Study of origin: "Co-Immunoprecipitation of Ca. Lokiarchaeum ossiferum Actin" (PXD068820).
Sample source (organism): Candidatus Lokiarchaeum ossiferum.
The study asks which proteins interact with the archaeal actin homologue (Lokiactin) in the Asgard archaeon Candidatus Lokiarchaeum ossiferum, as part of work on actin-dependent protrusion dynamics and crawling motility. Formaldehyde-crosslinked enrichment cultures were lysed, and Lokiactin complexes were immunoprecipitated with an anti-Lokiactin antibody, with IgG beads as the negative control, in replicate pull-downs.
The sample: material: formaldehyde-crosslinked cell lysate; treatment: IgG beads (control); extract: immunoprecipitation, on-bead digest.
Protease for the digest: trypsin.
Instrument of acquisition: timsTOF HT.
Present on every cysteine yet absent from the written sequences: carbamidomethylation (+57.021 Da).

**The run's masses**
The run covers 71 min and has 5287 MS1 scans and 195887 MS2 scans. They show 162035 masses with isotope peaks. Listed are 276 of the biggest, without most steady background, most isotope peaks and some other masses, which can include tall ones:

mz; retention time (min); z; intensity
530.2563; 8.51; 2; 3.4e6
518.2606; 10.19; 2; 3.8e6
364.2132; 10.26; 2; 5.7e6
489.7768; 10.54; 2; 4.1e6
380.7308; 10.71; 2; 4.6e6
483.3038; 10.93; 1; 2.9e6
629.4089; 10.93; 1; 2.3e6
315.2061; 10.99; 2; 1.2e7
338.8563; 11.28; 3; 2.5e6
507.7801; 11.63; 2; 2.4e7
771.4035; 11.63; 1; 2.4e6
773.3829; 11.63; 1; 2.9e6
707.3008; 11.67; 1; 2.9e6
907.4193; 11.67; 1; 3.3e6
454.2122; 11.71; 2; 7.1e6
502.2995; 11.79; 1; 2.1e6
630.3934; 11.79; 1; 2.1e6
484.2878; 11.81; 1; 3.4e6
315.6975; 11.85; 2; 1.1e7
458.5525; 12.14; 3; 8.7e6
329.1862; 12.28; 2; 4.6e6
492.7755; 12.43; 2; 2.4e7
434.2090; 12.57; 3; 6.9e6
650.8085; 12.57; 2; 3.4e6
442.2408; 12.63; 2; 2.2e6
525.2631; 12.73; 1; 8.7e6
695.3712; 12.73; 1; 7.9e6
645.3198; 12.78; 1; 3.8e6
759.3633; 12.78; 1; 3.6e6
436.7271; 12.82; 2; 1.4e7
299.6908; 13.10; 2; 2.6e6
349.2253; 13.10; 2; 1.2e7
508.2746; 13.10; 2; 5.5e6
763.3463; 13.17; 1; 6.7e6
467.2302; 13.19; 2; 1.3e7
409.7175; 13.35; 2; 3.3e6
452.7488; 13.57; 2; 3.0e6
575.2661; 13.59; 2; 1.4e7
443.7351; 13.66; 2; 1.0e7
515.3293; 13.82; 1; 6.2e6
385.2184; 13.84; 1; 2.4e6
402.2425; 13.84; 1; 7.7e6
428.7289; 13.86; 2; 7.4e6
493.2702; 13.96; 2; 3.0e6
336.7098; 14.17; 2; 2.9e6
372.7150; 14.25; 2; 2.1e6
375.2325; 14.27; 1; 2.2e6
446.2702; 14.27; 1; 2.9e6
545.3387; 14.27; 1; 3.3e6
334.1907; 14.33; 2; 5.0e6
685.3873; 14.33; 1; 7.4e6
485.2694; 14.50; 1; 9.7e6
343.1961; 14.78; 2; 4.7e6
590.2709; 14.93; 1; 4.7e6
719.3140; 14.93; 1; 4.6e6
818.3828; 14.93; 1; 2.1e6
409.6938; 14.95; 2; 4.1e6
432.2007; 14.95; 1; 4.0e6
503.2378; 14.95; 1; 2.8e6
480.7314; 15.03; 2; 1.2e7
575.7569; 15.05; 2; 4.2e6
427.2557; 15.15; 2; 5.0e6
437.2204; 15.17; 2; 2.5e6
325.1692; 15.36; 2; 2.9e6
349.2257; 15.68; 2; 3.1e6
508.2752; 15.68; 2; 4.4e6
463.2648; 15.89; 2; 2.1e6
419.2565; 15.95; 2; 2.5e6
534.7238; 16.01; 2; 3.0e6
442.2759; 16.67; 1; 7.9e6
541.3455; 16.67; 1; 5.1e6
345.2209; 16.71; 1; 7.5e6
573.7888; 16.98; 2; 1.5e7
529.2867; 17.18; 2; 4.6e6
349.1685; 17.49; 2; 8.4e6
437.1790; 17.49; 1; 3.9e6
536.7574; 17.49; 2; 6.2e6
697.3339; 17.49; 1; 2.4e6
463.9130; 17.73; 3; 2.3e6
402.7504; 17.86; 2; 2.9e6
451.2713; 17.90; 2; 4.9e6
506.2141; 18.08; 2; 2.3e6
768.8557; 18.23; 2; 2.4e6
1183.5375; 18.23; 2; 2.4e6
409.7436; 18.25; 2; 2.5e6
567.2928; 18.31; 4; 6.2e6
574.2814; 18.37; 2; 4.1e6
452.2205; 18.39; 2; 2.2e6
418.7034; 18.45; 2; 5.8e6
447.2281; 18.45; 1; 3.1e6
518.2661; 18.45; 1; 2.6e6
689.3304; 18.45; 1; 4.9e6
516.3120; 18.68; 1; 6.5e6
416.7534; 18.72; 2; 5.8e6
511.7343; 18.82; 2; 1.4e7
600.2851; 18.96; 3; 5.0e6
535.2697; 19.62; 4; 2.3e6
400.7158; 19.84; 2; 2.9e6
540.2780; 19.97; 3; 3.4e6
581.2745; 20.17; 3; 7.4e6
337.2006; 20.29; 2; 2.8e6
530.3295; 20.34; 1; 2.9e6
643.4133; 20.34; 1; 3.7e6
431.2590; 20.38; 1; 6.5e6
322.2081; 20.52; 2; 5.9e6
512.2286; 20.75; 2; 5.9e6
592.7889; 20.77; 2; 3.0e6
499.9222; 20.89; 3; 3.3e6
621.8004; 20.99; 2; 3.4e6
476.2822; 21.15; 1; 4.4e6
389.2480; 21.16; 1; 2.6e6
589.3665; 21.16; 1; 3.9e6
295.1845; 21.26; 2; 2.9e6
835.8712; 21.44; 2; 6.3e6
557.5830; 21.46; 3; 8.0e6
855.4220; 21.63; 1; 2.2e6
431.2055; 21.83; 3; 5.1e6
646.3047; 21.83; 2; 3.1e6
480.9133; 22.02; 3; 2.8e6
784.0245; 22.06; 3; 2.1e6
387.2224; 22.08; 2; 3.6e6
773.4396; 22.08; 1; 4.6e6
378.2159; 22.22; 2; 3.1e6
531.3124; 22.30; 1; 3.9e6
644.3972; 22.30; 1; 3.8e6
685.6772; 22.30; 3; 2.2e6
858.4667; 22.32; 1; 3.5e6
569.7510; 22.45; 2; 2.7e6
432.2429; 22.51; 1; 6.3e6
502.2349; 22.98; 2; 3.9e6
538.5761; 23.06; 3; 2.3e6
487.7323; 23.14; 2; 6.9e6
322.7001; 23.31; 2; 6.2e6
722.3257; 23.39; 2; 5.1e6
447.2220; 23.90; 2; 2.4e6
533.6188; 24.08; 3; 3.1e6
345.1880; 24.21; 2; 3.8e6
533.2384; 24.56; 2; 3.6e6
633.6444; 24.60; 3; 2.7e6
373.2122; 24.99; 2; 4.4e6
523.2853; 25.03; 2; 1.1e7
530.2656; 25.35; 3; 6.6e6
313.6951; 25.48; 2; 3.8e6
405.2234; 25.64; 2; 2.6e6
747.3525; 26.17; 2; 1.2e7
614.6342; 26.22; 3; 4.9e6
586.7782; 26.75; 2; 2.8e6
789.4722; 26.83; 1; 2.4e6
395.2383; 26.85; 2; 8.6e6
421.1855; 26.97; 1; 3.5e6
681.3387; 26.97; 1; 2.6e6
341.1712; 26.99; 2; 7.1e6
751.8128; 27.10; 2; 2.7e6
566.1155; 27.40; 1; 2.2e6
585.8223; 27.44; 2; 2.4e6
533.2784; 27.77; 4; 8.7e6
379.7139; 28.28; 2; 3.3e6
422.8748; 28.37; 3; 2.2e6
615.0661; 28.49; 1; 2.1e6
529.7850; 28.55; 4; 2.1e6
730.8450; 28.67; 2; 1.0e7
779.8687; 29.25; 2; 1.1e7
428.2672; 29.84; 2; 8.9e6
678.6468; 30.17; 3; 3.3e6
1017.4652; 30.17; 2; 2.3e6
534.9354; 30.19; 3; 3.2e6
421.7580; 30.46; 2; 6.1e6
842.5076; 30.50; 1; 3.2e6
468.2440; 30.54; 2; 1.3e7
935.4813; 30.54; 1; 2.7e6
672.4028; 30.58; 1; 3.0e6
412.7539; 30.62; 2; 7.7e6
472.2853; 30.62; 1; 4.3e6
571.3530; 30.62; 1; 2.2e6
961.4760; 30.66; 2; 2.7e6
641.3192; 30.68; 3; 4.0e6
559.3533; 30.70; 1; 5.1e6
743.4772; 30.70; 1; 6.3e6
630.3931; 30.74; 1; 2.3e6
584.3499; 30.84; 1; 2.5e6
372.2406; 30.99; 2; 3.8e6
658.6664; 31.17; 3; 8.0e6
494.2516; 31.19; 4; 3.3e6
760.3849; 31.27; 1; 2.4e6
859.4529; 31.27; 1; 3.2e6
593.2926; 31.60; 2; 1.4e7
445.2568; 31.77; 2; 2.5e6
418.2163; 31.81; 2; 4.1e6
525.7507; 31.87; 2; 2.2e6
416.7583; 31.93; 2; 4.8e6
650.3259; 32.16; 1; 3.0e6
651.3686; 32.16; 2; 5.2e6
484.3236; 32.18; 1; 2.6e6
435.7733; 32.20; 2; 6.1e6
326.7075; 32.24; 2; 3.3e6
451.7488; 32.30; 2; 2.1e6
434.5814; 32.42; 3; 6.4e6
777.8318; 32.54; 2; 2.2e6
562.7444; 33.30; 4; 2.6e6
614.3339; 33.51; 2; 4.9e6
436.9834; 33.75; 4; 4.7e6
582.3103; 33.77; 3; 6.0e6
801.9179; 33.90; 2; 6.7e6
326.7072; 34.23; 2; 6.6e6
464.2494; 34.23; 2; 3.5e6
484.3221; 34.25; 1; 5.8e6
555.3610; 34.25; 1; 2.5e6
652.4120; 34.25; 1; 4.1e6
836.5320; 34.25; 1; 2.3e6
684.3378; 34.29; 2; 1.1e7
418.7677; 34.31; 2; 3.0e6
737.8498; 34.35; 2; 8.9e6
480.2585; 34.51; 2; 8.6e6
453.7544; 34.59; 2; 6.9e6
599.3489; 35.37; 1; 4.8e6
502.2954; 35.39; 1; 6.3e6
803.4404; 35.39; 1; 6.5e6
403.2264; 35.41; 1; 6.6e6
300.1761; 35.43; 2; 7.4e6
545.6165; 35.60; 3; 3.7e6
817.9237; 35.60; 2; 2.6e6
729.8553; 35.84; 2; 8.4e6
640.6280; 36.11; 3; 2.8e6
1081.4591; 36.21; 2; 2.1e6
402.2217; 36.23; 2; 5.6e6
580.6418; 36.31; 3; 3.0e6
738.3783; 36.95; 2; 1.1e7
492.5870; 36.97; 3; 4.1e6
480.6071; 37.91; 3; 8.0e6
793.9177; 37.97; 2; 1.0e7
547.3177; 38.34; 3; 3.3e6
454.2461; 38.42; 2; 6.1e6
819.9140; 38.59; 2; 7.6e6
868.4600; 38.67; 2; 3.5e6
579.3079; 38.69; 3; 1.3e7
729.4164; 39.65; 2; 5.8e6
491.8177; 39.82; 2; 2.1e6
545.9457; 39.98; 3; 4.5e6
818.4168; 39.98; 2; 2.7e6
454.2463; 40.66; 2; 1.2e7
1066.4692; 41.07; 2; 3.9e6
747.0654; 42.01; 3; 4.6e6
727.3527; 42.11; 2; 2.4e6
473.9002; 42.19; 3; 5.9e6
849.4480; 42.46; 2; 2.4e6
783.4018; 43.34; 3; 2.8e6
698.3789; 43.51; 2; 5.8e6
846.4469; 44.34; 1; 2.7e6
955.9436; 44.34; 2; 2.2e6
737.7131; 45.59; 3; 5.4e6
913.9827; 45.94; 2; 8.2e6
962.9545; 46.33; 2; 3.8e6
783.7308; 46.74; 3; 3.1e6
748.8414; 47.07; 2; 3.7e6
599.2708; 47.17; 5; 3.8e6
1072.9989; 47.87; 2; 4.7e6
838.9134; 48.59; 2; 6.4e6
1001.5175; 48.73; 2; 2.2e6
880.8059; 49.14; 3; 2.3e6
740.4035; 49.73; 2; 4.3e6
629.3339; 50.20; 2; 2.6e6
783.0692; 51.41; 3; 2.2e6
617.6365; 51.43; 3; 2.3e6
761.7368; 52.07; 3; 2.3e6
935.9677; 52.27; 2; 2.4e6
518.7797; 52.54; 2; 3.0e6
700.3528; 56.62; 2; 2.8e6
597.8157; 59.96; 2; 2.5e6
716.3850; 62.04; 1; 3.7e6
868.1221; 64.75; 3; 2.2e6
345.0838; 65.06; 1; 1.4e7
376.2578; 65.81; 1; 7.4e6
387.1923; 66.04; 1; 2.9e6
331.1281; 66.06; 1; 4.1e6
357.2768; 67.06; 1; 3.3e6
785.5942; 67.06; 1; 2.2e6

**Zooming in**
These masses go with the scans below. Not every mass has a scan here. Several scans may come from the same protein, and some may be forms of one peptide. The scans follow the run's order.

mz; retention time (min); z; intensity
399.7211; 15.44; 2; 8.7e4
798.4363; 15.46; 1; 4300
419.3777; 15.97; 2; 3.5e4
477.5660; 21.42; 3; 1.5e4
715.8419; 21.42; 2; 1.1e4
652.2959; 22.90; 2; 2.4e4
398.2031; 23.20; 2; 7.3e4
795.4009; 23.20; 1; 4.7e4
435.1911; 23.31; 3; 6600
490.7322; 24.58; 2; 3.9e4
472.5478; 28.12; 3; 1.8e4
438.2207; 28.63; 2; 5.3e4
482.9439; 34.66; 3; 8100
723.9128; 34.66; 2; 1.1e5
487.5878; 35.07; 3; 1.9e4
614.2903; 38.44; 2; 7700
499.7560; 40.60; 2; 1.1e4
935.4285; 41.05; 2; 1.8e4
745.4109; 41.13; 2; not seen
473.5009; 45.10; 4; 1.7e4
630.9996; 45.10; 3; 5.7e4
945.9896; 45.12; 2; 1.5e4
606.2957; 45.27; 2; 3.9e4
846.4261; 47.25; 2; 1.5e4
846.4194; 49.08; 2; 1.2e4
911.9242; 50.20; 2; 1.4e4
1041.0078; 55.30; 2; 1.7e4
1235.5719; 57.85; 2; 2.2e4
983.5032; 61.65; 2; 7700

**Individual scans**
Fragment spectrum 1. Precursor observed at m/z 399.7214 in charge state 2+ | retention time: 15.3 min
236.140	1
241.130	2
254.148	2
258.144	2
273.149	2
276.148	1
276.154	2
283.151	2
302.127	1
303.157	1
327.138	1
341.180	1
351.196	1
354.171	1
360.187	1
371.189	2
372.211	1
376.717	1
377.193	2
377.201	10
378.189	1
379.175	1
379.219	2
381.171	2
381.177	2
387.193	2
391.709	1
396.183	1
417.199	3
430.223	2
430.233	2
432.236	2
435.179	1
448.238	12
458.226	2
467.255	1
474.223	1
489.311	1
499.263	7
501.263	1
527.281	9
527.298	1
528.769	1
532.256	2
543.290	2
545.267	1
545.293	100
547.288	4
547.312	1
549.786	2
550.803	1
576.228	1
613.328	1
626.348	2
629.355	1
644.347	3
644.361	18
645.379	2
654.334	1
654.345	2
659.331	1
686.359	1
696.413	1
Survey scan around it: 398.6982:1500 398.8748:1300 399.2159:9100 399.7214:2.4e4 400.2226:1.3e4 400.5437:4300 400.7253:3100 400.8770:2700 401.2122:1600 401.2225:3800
Explained peaks:
y2 +EK 276.154
y3 +T 377.201
y4 +A 448.238
y5 +P 545.293
y5^2 273.149
y6 +V 644.361
b3 +GPV 254.148
y2-H2O 258.144
y4-H2O 430.233
y5-H2O 527.281
y6-H2O 626.348
b3-H2O 236.140
Leading candidate: GPVPATEK
Chance of being right: 99%
Protein: 3-ketoacyl-CoA thiolase (NEF87_001314, A0ABY6HRC0)

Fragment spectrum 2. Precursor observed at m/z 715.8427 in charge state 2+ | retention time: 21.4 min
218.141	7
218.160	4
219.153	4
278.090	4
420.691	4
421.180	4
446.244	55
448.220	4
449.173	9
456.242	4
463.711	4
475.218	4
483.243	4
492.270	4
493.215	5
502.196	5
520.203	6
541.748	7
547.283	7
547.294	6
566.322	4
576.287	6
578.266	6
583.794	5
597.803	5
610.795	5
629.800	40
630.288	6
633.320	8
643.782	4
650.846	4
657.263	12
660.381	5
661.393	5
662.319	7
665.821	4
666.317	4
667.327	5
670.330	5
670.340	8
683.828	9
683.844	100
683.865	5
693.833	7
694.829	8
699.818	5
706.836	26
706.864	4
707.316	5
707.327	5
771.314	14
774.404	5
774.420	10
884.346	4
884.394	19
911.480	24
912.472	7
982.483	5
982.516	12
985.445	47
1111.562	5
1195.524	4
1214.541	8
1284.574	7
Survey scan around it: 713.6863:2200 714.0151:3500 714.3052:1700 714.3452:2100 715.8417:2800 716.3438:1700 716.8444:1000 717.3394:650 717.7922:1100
Explained peaks:
y4 446.244
y5 +T 547.294
y6 +I 660.381
y7 +N 774.420
y8 +H 911.480
y8^2 456.242
y9 +A 982.516
y10 +E 1111.562
y11^2 +M[Oxidation] 629.800
b4 449.173
b5 +A 520.203
b6 +H 657.263
b7 +N 771.314
b8 +I 884.394
b9 +T 985.445
b10^2 +P 541.748
b12 +MA 1284.574
y9-NH3^2 483.243
y10-H2O^2 547.283
y11-CH4SO^2 597.803
b5-H2O 502.196
b7-CH4SO 707.316
b11-H2O 1195.524
a4 421.180
precursor-CH4SO^2 683.844
precursor-H2O^2 706.836
precursor-NH3^2 707.327
Leading candidate: TAM[Oxidation]EAHNITPMAK
Chance of being right: 99%
Protein: 3-ketoacyl-CoA thiolase (NEF87_001314, A0ABY6HRC0)

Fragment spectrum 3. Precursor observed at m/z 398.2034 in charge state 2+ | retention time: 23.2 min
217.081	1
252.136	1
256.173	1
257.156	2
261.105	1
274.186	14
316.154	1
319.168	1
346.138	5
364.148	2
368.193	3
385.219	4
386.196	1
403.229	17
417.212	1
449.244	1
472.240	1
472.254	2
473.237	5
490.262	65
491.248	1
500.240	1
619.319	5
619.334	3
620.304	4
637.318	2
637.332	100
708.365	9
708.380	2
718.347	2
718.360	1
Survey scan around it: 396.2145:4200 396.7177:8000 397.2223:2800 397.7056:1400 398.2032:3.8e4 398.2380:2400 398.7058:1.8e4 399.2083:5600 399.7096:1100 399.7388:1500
Explained peaks:
y2 +VR 274.186
y3 +E 403.229
y4 +S 490.262
y5 +F 637.332
y5^2 319.168
y6 +A 708.365
y2-NH3 257.156
y3-H2O 385.219
y4-H2O 472.254
y4-NH3 473.237
y5-H2O 619.319
y5-NH3 620.304
int. SE 217.081
int. FSE-H2O 346.138
int. FSE 364.148
Leading candidate: SAFSEVR
Chance of being right: 99%
Protein: 3-ketoacyl-CoA thiolase (NEF87_001314, A0ABY6HRC0)

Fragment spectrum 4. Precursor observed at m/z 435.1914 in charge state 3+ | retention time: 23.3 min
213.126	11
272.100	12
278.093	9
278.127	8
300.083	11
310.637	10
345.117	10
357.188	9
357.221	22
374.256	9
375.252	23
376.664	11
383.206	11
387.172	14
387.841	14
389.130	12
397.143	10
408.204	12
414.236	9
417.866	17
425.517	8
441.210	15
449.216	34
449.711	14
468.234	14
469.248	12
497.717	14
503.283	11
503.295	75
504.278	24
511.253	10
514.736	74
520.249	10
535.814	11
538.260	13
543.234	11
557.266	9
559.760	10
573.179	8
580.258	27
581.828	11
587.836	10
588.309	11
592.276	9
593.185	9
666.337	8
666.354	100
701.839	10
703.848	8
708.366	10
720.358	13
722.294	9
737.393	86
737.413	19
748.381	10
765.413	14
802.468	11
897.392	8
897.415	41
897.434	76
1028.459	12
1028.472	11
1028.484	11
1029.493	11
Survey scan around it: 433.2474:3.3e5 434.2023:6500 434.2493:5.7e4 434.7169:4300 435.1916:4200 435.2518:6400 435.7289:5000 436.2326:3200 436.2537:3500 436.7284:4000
Explained peaks:
y3 +ARK 374.256
y4 +E 503.295
y5 +Y 666.354
y6 +A 737.393
y7 +C 897.434
y7^2 449.216
y8 +M 1028.459
y8^2 514.736
y9^2 +M 580.258
y9^3 387.172
y3-NH3 357.221
y6-NH3 720.358
b4-H2O 389.130
int. EAR 357.188
int. YEAR 520.249
Leading candidate: SGMMCAYEARK
Chance of being right: 99%
Protein: L-erythro-3,5-diaminohexanoate dehydrogenase N-terminal domain-containing protein (NEF87_002591, A0ABY6HUP6)

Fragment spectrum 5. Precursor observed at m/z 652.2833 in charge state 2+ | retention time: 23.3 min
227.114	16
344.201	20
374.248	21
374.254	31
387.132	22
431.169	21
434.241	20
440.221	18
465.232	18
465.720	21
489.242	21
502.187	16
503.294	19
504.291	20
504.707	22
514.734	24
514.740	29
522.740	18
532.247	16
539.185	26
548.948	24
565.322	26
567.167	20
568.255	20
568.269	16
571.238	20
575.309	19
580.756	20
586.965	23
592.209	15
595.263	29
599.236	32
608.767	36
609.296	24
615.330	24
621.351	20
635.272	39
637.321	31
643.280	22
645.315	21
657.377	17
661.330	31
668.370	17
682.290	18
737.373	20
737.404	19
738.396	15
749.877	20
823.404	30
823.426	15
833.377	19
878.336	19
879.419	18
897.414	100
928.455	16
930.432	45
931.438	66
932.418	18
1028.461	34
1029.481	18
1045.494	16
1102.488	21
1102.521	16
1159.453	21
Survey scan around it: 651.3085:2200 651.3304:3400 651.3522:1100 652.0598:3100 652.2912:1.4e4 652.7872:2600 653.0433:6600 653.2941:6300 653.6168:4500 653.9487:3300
Same neutral mass as scan 4, at another charge and at about the same time. The peaks in common include that scan's y3, y4, y6, y7, y8 and y8^2.
Explained peaks:
y3 +ARK 374.248
y4 +E 503.294
y6 +AY 737.404
y7 +C 897.414
y8 +M 1028.461
y8^2 514.734
y10^2 +GM 608.767
b5 567.167
y7-H2O 879.419
precursor-H2O^2 643.280
Leading candidate: SGMMCAYEARK
Chance of being right: 99%
Protein: L-erythro-3,5-diaminohexanoate dehydrogenase N-terminal domain-containing protein (NEF87_002591, A0ABY6HUP6)

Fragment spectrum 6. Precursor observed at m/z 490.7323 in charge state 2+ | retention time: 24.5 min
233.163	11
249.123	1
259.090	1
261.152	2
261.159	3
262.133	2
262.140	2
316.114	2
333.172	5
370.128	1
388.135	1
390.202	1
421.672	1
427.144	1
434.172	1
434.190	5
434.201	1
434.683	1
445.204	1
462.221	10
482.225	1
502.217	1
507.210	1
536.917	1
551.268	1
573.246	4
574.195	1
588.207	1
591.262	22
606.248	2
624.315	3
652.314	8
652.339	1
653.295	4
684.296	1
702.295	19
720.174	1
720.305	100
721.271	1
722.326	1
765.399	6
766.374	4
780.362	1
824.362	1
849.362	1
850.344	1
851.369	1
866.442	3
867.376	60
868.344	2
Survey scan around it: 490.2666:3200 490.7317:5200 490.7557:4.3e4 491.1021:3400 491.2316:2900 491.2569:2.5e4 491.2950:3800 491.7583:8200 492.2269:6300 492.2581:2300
Explained peaks:
y2 +DK 262.140
y4 +EA 462.221
y5 +E 591.262
y6 +E 720.305
y7 +F 867.376
y7^2 434.190
b2 +LF 261.159
b3 +E 390.202
y5-H2O 573.246
y6-H2O 702.295
y7-H2O 849.362
y7-NH3 850.344
a2 233.163
int. EAD 316.114
int. EEE-H2O 370.128
int. EEE 388.135
Leading candidate: LFEEEADK
Chance of being right: 99%
Protein: 3-ketoacyl-CoA thiolase (NEF87_001314, A0ABY6HRC0)

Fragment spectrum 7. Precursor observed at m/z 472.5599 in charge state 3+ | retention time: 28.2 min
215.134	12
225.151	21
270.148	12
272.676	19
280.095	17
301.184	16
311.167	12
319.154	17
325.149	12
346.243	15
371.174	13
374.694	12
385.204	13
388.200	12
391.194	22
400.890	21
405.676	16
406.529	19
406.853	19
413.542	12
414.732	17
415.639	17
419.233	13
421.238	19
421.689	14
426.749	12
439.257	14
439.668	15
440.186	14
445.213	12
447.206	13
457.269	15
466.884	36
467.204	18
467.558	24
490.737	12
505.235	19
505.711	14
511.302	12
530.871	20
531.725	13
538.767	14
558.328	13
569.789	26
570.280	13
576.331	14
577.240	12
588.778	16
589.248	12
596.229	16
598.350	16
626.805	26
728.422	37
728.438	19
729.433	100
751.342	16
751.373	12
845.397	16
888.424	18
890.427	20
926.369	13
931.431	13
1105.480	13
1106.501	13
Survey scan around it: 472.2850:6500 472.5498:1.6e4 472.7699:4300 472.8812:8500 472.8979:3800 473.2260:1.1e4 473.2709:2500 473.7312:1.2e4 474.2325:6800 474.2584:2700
Explained peaks:
y6 751.373
y7 +H 888.424
y9^2 +HL 569.789
y10^2 +N 626.805
y3-NH3 391.194
b7-NH3^2 439.668
b9-NH3 1105.480
precursor-NH3^3 466.884
Leading candidate: YNHLHDDLNFK
Chance of being right: 90%
Protein: site-specific DNA-methyltransferase (adenine-specific) (NEF87_000479, A0ABY6HNP7)

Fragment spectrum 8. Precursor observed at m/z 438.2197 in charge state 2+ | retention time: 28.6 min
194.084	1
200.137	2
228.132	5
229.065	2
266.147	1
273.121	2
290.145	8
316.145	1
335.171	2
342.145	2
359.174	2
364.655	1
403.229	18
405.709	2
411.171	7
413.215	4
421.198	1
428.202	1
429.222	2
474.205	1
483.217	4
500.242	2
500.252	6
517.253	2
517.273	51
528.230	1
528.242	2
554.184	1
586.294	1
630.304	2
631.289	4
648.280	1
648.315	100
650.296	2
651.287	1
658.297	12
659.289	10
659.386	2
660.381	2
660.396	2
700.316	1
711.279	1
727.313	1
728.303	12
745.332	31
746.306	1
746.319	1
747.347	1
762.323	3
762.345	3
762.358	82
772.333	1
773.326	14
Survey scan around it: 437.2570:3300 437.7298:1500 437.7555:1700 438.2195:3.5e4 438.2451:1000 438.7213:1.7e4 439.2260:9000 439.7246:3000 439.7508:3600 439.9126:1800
Explained peaks:
y2 +DR 290.145
y3 +I 403.229
y4 +N 517.273
y5 +M 648.315
y6 +N 762.358
b2 +LN 228.132
b3 +M 359.174
b5 +NI 586.294
y2-NH3 273.121
y4-NH3 500.242
y5-H2O 630.304
y5-NH3 631.289
y5-NH3^2 316.145
y6-NH3 745.332
b3-NH3 342.145
a2 200.137
precursor-H2O^2 429.222
Leading candidate: LNMNIDR
Chance of being right: 99%
Protein: L-erythro-3,5-diaminohexanoate dehydrogenase N-terminal domain-containing protein (NEF87_002591, A0ABY6HUP6)

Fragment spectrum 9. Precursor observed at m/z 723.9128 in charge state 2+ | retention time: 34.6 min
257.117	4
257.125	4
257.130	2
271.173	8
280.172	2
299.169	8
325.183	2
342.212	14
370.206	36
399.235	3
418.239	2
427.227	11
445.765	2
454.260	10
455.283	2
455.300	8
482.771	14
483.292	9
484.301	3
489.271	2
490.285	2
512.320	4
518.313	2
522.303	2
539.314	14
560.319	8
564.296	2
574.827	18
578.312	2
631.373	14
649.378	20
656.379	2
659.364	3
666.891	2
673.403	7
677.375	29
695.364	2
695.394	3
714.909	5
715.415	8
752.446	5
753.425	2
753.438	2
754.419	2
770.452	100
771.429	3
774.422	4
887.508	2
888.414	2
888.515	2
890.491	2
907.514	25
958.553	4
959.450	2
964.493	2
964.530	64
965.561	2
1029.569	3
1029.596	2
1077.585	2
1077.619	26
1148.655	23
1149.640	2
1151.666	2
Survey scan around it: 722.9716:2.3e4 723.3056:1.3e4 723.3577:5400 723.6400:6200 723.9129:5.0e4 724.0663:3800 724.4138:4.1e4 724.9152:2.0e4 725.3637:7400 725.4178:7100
Explained peaks:
y4 418.239
y5 +A 489.271
y6 +A 560.319
y7 +L 673.403
y8 +P 770.452
y9 +H 907.514
y9^2 454.260
y10 +G 964.530
y10^2 482.771
y11 +I 1077.619
y11^2 539.314
y12 +A 1148.655
y12^2 574.827
y13^2 +I 631.373
y14^2 +A 666.891
y15^2 +G 695.394
b4 299.169
b5 +A 370.206
b6 +I 483.292
b8 +GH 677.375
b9 +P 774.422
b10 +L 887.508
b11 +A 958.553
b12 +A 1029.596
y7-NH3 656.379
y8-H2O 752.446
y8-NH3 753.425
y9-NH3 890.491
b7-H2O 522.303
b8-H2O 659.364
b14-H2O^2 578.312
a5 342.212
a6 455.300
a8 649.378
precursor-H2O^2 714.909
precursor-H2O^2 iso1 715.415
Leading candidate: GGAIAIGHPLAASGVR
Chance of being right: 99%
Protein: 3-ketoacyl-CoA thiolase (NEF87_001314, A0ABY6HRC0)

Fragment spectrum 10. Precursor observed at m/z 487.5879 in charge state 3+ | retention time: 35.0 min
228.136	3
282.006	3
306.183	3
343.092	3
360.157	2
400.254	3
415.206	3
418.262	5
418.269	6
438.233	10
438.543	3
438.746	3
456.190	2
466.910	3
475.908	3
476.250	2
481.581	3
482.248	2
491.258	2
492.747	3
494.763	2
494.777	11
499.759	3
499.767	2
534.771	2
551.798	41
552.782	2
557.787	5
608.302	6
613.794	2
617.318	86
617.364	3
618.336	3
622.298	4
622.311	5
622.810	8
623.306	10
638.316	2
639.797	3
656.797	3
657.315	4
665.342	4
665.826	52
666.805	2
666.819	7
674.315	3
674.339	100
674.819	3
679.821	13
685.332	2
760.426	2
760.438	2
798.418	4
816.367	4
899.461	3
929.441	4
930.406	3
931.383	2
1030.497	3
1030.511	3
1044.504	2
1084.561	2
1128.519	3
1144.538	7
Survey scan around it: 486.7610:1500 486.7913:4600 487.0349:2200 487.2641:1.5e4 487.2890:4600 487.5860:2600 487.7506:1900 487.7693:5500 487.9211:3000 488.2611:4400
Explained peaks:
y4 418.269
y7 +RAD 760.426
y8^2 +D 438.233
y9^2 +I 494.777
y10^2 +N 551.798
y11^2 +M 617.318
y12^2 +N 674.339
b2 +LN 228.136
y4-H2O 400.254
y12-H2O^2 665.342
y12-NH3^2 665.826
b4-NH3 456.190
precursor-H2O^3 481.581
Leading candidate: LNMNIDRADITGK
Chance of being right: 99%
Protein: L-erythro-3,5-diaminohexanoate dehydrogenase N-terminal domain-containing protein (NEF87_002591, A0ABY6HUP6)

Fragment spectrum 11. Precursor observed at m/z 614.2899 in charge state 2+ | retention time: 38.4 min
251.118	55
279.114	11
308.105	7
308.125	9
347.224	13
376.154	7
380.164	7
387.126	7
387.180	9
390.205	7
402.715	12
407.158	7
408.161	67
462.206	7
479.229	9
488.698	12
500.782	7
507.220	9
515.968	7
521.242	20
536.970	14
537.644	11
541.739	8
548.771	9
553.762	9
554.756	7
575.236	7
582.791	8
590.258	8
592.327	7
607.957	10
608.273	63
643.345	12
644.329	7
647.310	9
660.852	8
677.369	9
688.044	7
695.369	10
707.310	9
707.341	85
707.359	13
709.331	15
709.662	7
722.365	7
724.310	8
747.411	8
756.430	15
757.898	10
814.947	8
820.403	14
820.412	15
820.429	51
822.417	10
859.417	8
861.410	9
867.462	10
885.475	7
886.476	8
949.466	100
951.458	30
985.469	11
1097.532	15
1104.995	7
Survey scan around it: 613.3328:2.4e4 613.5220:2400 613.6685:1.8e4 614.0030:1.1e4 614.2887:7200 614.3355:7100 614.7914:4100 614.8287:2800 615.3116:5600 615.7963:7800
Explained peaks:
y4 479.229
y5 +E 608.273
y6 +V 707.341
y7 +I 820.429
y8 +E 949.466
y9^2 +F 548.771
b2 +MF 279.114
b3 +E 408.161
b4 +I 521.242
y4-NH3 462.206
y5-H2O 590.258
y6-CH4SO 643.345
y7-CH4SO 756.430
y8-CH4SO 885.475
a2 251.118
a3 380.164
int. VEM[Oxidation] 376.154
int. FEI 390.205
y8-CH4SO iso1 886.476
Leading candidate: MFEIVEM[Oxidation]QGK
Chance of being right: 99%
Protein: L-erythro-3,5-diaminohexanoate dehydrogenase N-terminal domain-containing protein (NEF87_002591, A0ABY6HUP6)

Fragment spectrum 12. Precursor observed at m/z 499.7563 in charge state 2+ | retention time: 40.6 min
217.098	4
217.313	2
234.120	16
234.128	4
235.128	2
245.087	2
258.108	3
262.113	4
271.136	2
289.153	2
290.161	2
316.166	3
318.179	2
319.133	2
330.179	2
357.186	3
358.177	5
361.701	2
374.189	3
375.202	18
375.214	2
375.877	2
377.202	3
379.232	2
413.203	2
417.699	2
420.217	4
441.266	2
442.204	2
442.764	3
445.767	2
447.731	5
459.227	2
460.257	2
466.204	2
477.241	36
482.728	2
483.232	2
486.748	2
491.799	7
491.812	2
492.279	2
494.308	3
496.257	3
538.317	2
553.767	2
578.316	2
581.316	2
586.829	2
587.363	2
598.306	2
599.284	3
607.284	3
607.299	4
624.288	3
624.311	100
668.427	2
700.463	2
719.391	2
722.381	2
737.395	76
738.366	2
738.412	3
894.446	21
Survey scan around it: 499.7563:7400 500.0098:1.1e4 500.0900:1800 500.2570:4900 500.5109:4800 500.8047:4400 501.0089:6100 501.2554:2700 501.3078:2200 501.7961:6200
Explained peaks: none
Leading candidate: no confident match

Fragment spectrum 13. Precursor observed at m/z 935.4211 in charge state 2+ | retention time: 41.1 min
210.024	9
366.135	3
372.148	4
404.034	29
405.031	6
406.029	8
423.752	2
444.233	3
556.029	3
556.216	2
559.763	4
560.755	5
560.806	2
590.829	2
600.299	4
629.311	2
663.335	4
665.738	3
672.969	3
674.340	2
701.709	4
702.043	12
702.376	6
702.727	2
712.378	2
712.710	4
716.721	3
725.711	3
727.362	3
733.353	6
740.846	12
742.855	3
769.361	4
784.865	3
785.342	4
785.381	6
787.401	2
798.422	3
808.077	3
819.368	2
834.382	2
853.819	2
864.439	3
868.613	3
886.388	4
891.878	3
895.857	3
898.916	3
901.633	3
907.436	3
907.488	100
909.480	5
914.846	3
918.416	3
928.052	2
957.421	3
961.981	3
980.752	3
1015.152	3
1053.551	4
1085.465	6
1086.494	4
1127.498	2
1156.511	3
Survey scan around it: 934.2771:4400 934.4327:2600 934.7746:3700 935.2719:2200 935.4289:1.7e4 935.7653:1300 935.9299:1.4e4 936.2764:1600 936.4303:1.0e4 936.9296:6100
Explained peaks:
y6 785.342
y7 +T 886.388
y8 +A 957.421
y10 +GA 1085.465
y11 +A 1156.511
y14^2 +PLN 740.846
b7 600.299
b9 +NA 785.381
y16-NH3^2 819.368
b5-H2O 372.148
Leading candidate: AGSSSPLNAGAATCMLM[Oxidation]SK
Chance of being right: 50%
Other possibilities: AGSSSPLNAGAATCM[Oxidation]LMSK (prob. 35%)
Positional isomers that this scan does not fully resolve.
Protein: 3-ketoacyl-CoA thiolase (NEF87_001314, A0ABY6HRC0)

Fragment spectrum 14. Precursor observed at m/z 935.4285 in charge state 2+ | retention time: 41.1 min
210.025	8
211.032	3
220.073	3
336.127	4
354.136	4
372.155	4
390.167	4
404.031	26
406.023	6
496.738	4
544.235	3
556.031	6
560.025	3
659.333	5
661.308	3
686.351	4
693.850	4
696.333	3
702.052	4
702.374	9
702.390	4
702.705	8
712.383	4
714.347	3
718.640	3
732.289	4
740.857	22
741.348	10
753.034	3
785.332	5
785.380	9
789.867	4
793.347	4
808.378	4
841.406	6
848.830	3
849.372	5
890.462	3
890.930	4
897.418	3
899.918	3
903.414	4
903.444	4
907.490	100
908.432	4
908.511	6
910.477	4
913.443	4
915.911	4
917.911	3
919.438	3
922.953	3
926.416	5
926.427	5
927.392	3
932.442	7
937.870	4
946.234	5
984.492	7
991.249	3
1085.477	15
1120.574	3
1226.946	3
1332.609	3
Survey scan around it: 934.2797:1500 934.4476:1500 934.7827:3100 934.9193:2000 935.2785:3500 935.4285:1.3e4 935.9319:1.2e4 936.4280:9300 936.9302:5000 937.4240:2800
Explained peaks:
y6 785.332
y10 1085.477
y14^2 740.857
y18^2 899.918
b5 390.167
b8 +PLN 714.347
b9 +A 785.380
b11 +GA 913.443
b12 +A 984.492
b5-H2O 372.155
b8-H2O 696.333
a8 686.351
precursor-H2O^2 926.427
Leading candidate: AGSSSPLNAGAATCMLM[Oxidation]SK
Chance of being right: 50%
Other possibilities: AGSSSPLNAGAATCM[Oxidation]LMSK (prob. 35%)
Positional isomers that this scan does not fully resolve.
Protein: 3-ketoacyl-CoA thiolase (NEF87_001314, A0ABY6HRC0)

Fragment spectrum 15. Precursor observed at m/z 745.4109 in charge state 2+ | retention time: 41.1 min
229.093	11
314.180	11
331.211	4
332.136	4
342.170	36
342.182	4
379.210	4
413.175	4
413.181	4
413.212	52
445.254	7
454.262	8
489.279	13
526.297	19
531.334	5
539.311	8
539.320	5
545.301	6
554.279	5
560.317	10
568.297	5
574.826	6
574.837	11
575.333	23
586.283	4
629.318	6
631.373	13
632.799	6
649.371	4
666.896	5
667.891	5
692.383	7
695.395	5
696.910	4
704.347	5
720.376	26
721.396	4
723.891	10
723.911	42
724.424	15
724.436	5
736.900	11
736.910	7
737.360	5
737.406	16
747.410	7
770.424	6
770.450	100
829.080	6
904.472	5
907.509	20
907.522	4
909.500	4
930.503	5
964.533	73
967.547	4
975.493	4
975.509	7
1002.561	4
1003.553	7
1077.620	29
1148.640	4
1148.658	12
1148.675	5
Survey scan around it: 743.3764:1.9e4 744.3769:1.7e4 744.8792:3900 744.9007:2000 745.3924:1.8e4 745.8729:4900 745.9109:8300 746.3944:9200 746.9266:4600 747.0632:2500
Compared with scan 9, this peptide measures about 43.00 Da heavier. Recurring here: scan 9's y10, y11, y11^2, y12, y12^2, y13^2, y14^2 and y15^2. Shifted by that mass: scan 9's b5 to 413.212, b6 to 526.297, b8 to 720.376, b10 to 930.503.
Explained peaks:
y3 +GVR 331.211
y5 +AS 489.279
y6 +A 560.317
y8 +PL 770.450
y9 +H 907.509
y9^2 454.262
y10 +G 964.533
y11 +I 1077.620
y11^2 539.311
y12 +A 1148.658
y12^2 574.826
y13^2 +I 631.373
y14^2 +A 666.896
y15^2 +G 695.395
b3 +[Carbamyl]-GGA 229.093
b4 +I 342.182
b5 +A 413.212
b6 +I 526.297
b8 +GH 720.376
b10 +PL 930.503
y3-NH3 314.180
y9-H2O^2 445.254
a8 692.383
precursor-NH3^2 736.900
int. AIGH 379.210
precursor-NH3^2 iso1 737.406
Leading candidate: [Carbamyl]-GGAIAIGHPLAASGVR
Chance of being right: 85%
Other possibilities: none of these (prob. 15%)
Protein: 3-ketoacyl-CoA thiolase (NEF87_001314, A0ABY6HRC0)

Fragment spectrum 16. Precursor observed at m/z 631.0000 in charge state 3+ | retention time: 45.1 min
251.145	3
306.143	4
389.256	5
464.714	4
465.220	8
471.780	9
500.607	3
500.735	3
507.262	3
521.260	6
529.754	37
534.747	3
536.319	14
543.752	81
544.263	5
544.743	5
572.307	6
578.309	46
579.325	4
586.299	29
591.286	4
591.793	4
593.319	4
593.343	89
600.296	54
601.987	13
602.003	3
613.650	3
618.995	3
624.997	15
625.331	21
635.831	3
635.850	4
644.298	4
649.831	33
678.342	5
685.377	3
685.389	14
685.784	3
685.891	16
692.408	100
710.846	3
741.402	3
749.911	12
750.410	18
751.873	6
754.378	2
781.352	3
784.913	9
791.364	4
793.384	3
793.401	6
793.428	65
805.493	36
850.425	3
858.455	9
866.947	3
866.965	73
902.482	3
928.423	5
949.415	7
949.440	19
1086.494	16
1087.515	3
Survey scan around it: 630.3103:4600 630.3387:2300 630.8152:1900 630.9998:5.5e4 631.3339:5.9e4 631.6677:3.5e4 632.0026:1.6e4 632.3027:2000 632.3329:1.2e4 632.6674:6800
Explained peaks:
y3 +TLR 389.256
y4 +F 536.319
y5 +G 593.343
y6 +V 692.408
y7 +L 805.493
y8^2 +H 471.780
y11^2 +RGD 635.850
y12^2 +V 685.389
y13^2 +E 749.911
y14^2 +S 793.428
y15^2 +F 866.965
y15^3 578.309
y16^2 +A 902.482
y16^3 601.987
b3 +SAF 306.143
b9 949.440
b10 +H 1086.494
b10^2 543.752
b11^2 +L 600.296
b12^2 +V 649.831
b13^2 +G 678.342
b14^2 +F 751.873
y13-NH3^2 741.402
y14-NH3^2 784.913
y15-NH3^2 858.455
b10-H2O^2 534.747
b11-H2O^2 591.286
b15-H2O^2 793.384
b16-NH3^2 850.425
precursor-H2O^3 624.997
precursor-NH3^3 625.331
b11-H2O^2 iso1 591.793
y12^2 iso1 685.891
y13^2 iso1 750.410
Leading candidate: SAFSEVRGDHLVGFTLR
Chance of being right: 99%
Protein: 3-ketoacyl-CoA thiolase (NEF87_001314, A0ABY6HRC0)

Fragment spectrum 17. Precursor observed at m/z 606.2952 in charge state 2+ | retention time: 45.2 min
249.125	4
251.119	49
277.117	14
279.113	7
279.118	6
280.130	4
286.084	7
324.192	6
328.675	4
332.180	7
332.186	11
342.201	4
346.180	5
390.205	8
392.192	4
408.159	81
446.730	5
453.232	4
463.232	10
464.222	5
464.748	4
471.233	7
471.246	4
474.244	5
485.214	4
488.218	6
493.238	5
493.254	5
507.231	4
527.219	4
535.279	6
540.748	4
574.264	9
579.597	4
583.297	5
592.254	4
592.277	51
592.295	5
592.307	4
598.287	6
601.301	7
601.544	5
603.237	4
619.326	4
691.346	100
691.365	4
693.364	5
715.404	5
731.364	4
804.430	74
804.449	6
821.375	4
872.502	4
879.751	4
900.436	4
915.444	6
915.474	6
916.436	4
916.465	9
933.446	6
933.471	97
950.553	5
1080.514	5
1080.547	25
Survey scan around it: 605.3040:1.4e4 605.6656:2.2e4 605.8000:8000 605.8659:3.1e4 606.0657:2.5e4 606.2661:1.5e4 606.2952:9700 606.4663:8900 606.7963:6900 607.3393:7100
Compared with scan 11, the neutral mass is about 15.99 Da lighter. Recurring here: that scan's b2 and b3. Moved by the same mass: scan 11's y4 to 463.232, y5 to 592.277, y6 to 691.346, y7 to 804.430, y8 to 933.471.
Explained peaks:
y4 463.232
y5 +E 592.277
y6 +V 691.346
y6^2 346.180
y7 +I 804.430
y8 +E 933.471
y9 +F 1080.547
b2 +MF 279.118
b3 +E 408.159
y5-H2O 574.264
y8-H2O 915.474
y8-NH3 916.436
a2 251.119
int. FE-CO 249.125
int. FE 277.117
int. EIV-H2O 324.192
int. EIV 342.201
int. FEI 390.205
int. EIVE 471.246
int. VEMQ 488.218
Leading candidate: MFEIVEMQGK
Chance of being right: 99%
Protein: L-erythro-3,5-diaminohexanoate dehydrogenase N-terminal domain-containing protein (NEF87_002591, A0ABY6HUP6)

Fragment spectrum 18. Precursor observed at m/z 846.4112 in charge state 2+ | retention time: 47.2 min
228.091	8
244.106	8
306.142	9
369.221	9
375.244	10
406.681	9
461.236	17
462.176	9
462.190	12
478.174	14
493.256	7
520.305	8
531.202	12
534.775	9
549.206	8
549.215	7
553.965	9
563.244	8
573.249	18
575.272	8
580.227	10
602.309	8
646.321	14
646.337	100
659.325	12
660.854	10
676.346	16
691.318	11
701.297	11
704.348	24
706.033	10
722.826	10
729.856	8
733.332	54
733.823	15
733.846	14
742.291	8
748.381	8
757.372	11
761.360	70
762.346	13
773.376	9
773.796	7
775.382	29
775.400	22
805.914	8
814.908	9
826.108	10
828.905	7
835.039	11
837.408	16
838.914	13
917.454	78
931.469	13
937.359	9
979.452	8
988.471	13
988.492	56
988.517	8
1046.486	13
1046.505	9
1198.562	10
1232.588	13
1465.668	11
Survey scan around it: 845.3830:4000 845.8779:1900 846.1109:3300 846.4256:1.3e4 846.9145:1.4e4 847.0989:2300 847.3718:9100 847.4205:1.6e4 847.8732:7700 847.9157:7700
Explained peaks:
y6 646.337
y7 +D 761.360
y9 +GV 917.454
y10 +A 988.492
y14 1465.668
y14^2 733.332
b4 461.236
b6 +GW 704.348
b7 +A 775.382
b9 +GV 931.469
b10 +D 1046.505
b7-H2O 757.372
precursor-H2O^2 837.408
int. SM[Oxidation]GW 478.174
Leading candidate: IISM[Oxidation]GWAGVDPSVMGR
Chance of being right: 90%
Protein: 3-ketoacyl-CoA thiolase (NEF87_001314, A0ABY6HRC0)

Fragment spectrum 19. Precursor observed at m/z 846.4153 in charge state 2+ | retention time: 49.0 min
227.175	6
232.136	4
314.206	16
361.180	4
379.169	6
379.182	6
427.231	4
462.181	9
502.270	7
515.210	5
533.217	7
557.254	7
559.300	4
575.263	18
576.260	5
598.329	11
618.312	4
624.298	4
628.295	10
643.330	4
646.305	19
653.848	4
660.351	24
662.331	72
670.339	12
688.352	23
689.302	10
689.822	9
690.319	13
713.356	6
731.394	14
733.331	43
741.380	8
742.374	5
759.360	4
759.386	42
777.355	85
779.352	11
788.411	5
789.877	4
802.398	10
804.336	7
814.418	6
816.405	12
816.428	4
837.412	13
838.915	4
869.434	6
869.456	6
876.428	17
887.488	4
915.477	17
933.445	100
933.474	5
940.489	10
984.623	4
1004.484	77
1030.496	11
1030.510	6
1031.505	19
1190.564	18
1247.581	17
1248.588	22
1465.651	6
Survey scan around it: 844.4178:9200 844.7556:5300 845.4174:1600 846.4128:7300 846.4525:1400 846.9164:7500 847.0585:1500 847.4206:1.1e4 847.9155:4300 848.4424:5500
Explained peaks:
y3 +M[Oxidation]GR 379.182
y6 +PSV 662.331
y7 +D 777.355
y8 +V 876.428
y9 +G 933.445
y10 +A 1004.484
y11 +W 1190.564
y12 +G 1247.581
y12^2 624.298
y13^2 +M 689.822
y14 +S 1465.651
y14^2 733.331
y15^2 +I 789.877
b2 +II 227.175
b3 +S 314.206
b5 +MG 502.270
b6 +W 688.352
b7 +A 759.386
b8 +G 816.405
b9 +V 915.477
b10 +D 1030.496
y6-CH4SO 598.329
y7-CH4SO 713.356
y10-CH4SO 940.489
b4-H2O 427.231
b6-H2O 670.339
b7-H2O 741.380
a6 660.351
a7 731.394
a8 788.411
precursor-CH4SO^2 814.418
precursor-H2O^2 837.412
int. SMGW 462.181
y13^2 iso1 690.319
y12 iso1 1248.588
Leading candidate: IISMGWAGVDPSVM[Oxidation]GR
Chance of being right: 99%
Protein: 3-ketoacyl-CoA thiolase (NEF87_001314, A0ABY6HRC0)

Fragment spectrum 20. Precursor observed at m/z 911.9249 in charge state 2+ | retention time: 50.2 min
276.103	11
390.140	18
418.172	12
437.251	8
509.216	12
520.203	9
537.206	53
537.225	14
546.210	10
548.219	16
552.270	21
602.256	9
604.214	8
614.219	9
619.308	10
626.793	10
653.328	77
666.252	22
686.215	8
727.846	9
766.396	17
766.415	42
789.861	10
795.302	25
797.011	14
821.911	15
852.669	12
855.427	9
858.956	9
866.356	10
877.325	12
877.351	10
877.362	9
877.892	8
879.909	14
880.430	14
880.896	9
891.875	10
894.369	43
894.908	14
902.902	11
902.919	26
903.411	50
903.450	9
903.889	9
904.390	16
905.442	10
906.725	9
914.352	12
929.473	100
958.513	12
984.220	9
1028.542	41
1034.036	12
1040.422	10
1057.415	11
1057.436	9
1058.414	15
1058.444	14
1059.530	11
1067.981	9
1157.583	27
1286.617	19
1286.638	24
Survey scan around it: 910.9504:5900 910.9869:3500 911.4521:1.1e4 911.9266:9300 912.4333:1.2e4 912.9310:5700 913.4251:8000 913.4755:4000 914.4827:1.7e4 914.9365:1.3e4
Explained peaks:
y3 +YVR 437.251
y4 +D 552.270
y5 +T 653.328
y6 +L 766.415
y7 +Y 929.473
y8 +V 1028.542
y9 +E 1157.583
y10 +E 1286.617
b2 +M[Oxidation]Q 276.103
b3 +N 390.140
b4 +F 537.206
b5 +E 666.252
b6 +E 795.302
b7 +V 894.369
b8 +Y 1057.436
b5-CH4SO 602.256
b7-NH3 877.351
b8-NH3 1040.422
a4 509.216
precursor-H2O^2 902.919
precursor-NH3^2 903.411
int. NFEE 520.203
Leading candidate: M[Oxidation]QNFEEVYLTDYVR
Chance of being right: 99%
Protein: 3-ketoacyl-CoA thiolase (NEF87_001314, A0ABY6HRC0)

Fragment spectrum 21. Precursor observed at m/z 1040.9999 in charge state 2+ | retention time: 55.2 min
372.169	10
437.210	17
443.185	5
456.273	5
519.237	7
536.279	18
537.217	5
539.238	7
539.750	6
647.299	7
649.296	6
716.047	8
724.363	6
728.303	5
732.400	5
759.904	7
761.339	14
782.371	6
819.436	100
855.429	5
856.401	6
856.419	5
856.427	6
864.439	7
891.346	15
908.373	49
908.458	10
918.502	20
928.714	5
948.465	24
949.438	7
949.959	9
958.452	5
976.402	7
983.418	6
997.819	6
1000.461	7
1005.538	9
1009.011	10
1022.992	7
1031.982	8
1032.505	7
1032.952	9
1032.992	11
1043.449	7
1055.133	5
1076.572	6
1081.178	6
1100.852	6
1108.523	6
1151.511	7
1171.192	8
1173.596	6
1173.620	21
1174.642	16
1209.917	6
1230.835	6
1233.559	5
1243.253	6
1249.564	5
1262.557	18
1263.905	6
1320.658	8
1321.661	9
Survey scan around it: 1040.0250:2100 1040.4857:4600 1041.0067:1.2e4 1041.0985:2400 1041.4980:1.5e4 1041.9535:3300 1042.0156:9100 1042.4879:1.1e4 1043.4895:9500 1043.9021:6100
Explained peaks:
y3 +FDR 437.210
y4 +V 536.279
y7 +PSV 819.436
y8 +V 918.502
y9 +S 1005.538
y10 +A 1076.572
y11 +P 1173.620
y12 +M[Oxidation] 1320.658
y16^2 855.429
y17^2 +W 948.465
b3 +NAW 372.169
b4 +F 519.237
b6 +AG 647.299
b7 +N 761.339
b8 +M[Oxidation] 908.373
b12 1262.557
b8-NH3 891.346
precursor-H2O^2 1031.982
precursor-NH3^2 1032.505
y12 iso1 1321.661
Leading candidate: NAWFAGNM[Oxidation]PASVPSVVFDR
Chance of being right: 99%
Protein: 3-ketoacyl-CoA thiolase (NEF87_001314, A0ABY6HRC0)

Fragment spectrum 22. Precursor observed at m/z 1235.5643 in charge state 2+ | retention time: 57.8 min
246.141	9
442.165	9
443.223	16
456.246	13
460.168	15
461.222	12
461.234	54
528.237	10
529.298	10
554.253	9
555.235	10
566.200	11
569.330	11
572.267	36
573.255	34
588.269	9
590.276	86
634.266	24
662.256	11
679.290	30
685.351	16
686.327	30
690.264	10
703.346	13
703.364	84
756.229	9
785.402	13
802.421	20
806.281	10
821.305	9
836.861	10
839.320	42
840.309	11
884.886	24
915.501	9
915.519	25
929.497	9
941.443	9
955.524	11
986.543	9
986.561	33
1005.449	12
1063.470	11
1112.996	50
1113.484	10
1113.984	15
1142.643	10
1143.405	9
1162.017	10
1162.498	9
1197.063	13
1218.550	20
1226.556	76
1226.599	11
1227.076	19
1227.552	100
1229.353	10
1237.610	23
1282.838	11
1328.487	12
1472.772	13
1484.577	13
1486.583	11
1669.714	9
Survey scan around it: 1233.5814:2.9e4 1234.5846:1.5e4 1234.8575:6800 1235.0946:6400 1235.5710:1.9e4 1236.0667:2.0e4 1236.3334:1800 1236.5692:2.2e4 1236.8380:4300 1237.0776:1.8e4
Explained peaks:
y2 +NL 246.141
y4 +NT 461.234
y5 +E 590.276
y6 +I 703.364
y7 +V 802.421
y8 +L 915.519
y9 +A 986.543
y11 +GV 1142.643
b5 566.200
b6 +L 679.290
b7 +C 839.320
b10 +CGS 1143.405
b12 +GQ 1328.487
b14 +GV 1484.577
y4-H2O 443.223
y5-H2O 572.267
y5-NH3 573.255
y6-H2O 685.351
y6-NH3 686.327
y7-NH3 785.402
b6-NH3 662.256
b7-H2O 821.305
precursor-H2O^2 1226.556
int. VIEN 456.246
Leading candidate: YGCANLCCGSGQGVALVIENTNL
Chance of being right: 99%
Protein: 3-ketoacyl-CoA thiolase (NEF87_001314, A0ABY6HRC0)

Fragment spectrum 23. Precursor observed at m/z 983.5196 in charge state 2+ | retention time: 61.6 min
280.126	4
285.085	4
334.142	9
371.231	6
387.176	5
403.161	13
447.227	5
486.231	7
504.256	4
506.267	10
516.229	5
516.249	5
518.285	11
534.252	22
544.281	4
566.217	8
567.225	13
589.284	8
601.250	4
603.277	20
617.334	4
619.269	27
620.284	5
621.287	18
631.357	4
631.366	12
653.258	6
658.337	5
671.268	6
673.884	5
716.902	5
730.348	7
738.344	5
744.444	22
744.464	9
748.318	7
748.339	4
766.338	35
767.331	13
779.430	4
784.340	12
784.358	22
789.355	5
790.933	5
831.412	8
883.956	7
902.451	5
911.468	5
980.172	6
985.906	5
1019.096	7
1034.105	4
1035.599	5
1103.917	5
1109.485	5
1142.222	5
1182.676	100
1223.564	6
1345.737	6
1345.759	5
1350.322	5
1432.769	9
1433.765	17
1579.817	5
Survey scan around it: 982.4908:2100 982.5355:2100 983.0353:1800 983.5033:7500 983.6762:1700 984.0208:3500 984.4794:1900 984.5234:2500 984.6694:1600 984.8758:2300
Explained peaks:
y4 518.285
y5 +L 631.366
y6 +L 744.444
y10 1182.676
y11 +Y 1345.737
y12 +S 1432.769
y12^2 716.902
y13 +F 1579.817
b5 534.252
b6 +S 621.287
b7 +Y 784.358
b10 +PNN 1109.485
y3-H2O 371.231
b5-H2O 516.249
b6-H2O 603.277
b7-H2O 766.338
int. ADF 334.142
int. IADF 447.227
Leading candidate: SIADFSYPNNILLEEIK
Chance of being right: 99%
Protein: site-specific DNA-methyltransferase (adenine-specific) (NEF87_000479, A0ABY6HNP7)

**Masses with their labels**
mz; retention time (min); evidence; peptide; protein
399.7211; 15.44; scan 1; GPVPATEK; 3-ketoacyl-CoA thiolase (A0ABY6HRC0)
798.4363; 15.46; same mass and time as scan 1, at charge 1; GPVPATEK; 3-ketoacyl-CoA thiolase (A0ABY6HRC0)
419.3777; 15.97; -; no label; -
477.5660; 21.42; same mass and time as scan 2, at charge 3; TAM[Oxidation]EAHNITPMAK; 3-ketoacyl-CoA thiolase (A0ABY6HRC0)
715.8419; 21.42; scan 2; TAM[Oxidation]EAHNITPMAK; 3-ketoacyl-CoA thiolase (A0ABY6HRC0)
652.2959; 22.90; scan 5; SGMMCAYEARK; L-erythro-3,5-diaminohexanoate dehydrogenase N-terminal domain-containing protein (A0ABY6HUP6)
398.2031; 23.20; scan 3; SAFSEVR; 3-ketoacyl-CoA thiolase (A0ABY6HRC0)
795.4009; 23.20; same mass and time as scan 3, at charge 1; SAFSEVR; 3-ketoacyl-CoA thiolase (A0ABY6HRC0)
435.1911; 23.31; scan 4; SGMMCAYEARK; L-erythro-3,5-diaminohexanoate dehydrogenase N-terminal domain-containing protein (A0ABY6HUP6)
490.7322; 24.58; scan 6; LFEEEADK; 3-ketoacyl-CoA thiolase (A0ABY6HRC0)
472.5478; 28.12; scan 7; YNHLHDDLNFK; site-specific DNA-methyltransferase (adenine-specific) (A0ABY6HNP7)
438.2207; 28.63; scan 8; LNMNIDR; L-erythro-3,5-diaminohexanoate dehydrogenase N-terminal domain-containing protein (A0ABY6HUP6)
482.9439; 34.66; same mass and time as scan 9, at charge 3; GGAIAIGHPLAASGVR; 3-ketoacyl-CoA thiolase (A0ABY6HRC0)
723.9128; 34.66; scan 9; GGAIAIGHPLAASGVR; 3-ketoacyl-CoA thiolase (A0ABY6HRC0)
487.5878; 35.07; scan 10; LNMNIDRADITGK; L-erythro-3,5-diaminohexanoate dehydrogenase N-terminal domain-containing protein (A0ABY6HUP6)
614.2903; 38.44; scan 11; MFEIVEM[Oxidation]QGK; L-erythro-3,5-diaminohexanoate dehydrogenase N-terminal domain-containing protein (A0ABY6HUP6)
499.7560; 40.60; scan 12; no label; -
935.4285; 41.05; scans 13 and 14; AGSSSPLNAGAATCMLM[Oxidation]SK (site uncertain); 3-ketoacyl-CoA thiolase (A0ABY6HRC0)
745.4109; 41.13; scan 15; [Carbamyl]-GGAIAIGHPLAASGVR; 3-ketoacyl-CoA thiolase (A0ABY6HRC0)
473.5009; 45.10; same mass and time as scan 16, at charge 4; SAFSEVRGDHLVGFTLR; 3-ketoacyl-CoA thiolase (A0ABY6HRC0)
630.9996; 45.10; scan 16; SAFSEVRGDHLVGFTLR; 3-ketoacyl-CoA thiolase (A0ABY6HRC0)
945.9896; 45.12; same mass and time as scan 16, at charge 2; SAFSEVRGDHLVGFTLR; 3-ketoacyl-CoA thiolase (A0ABY6HRC0)
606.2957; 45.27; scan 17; MFEIVEMQGK; L-erythro-3,5-diaminohexanoate dehydrogenase N-terminal domain-containing protein (A0ABY6HUP6)
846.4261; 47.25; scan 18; IISM[Oxidation]GWAGVDPSVMGR; 3-ketoacyl-CoA thiolase (A0ABY6HRC0)
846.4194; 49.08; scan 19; IISMGWAGVDPSVM[Oxidation]GR; 3-ketoacyl-CoA thiolase (A0ABY6HRC0)
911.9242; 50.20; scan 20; M[Oxidation]QNFEEVYLTDYVR; 3-ketoacyl-CoA thiolase (A0ABY6HRC0)
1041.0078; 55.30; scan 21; NAWFAGNM[Oxidation]PASVPSVVFDR; 3-ketoacyl-CoA thiolase (A0ABY6HRC0)
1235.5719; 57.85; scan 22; YGCANLCCGSGQGVALVIENTNL; 3-ketoacyl-CoA thiolase (A0ABY6HRC0)
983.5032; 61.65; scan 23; SIADFSYPNNILLEEIK; site-specific DNA-methyltransferase (adenine-specific) (A0ABY6HNP7)

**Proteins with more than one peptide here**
- Scans 1, 2, 3, 6, 9, 13, 14, 15, 16, 18, 19, 20, 21 and 22: 11 peptides of 3-ketoacyl-CoA thiolase (NEF87_001314, A0ABY6HRC0). These scans cover residues 1-14, 28-44, 81-99, 179-186, 286-341, 384-399 and 415-437 of its 437 residues.
- Scans 4, 5, 8, 10, 11 and 17: 4 peptides of L-erythro-3,5-diaminohexanoate dehydrogenase N-terminal domain-containing protein (NEF87_002591, A0ABY6HUP6). These scans cover residues 70-79, 133-145 and 198-208 of its 346 residues.
- Scans 7 and 23: 2 peptides of site-specific DNA-methyltransferase (adenine-specific) (NEF87_000479, A0ABY6HNP7). These scans cover residues 702-712 and 735-751 of its 1227 residues.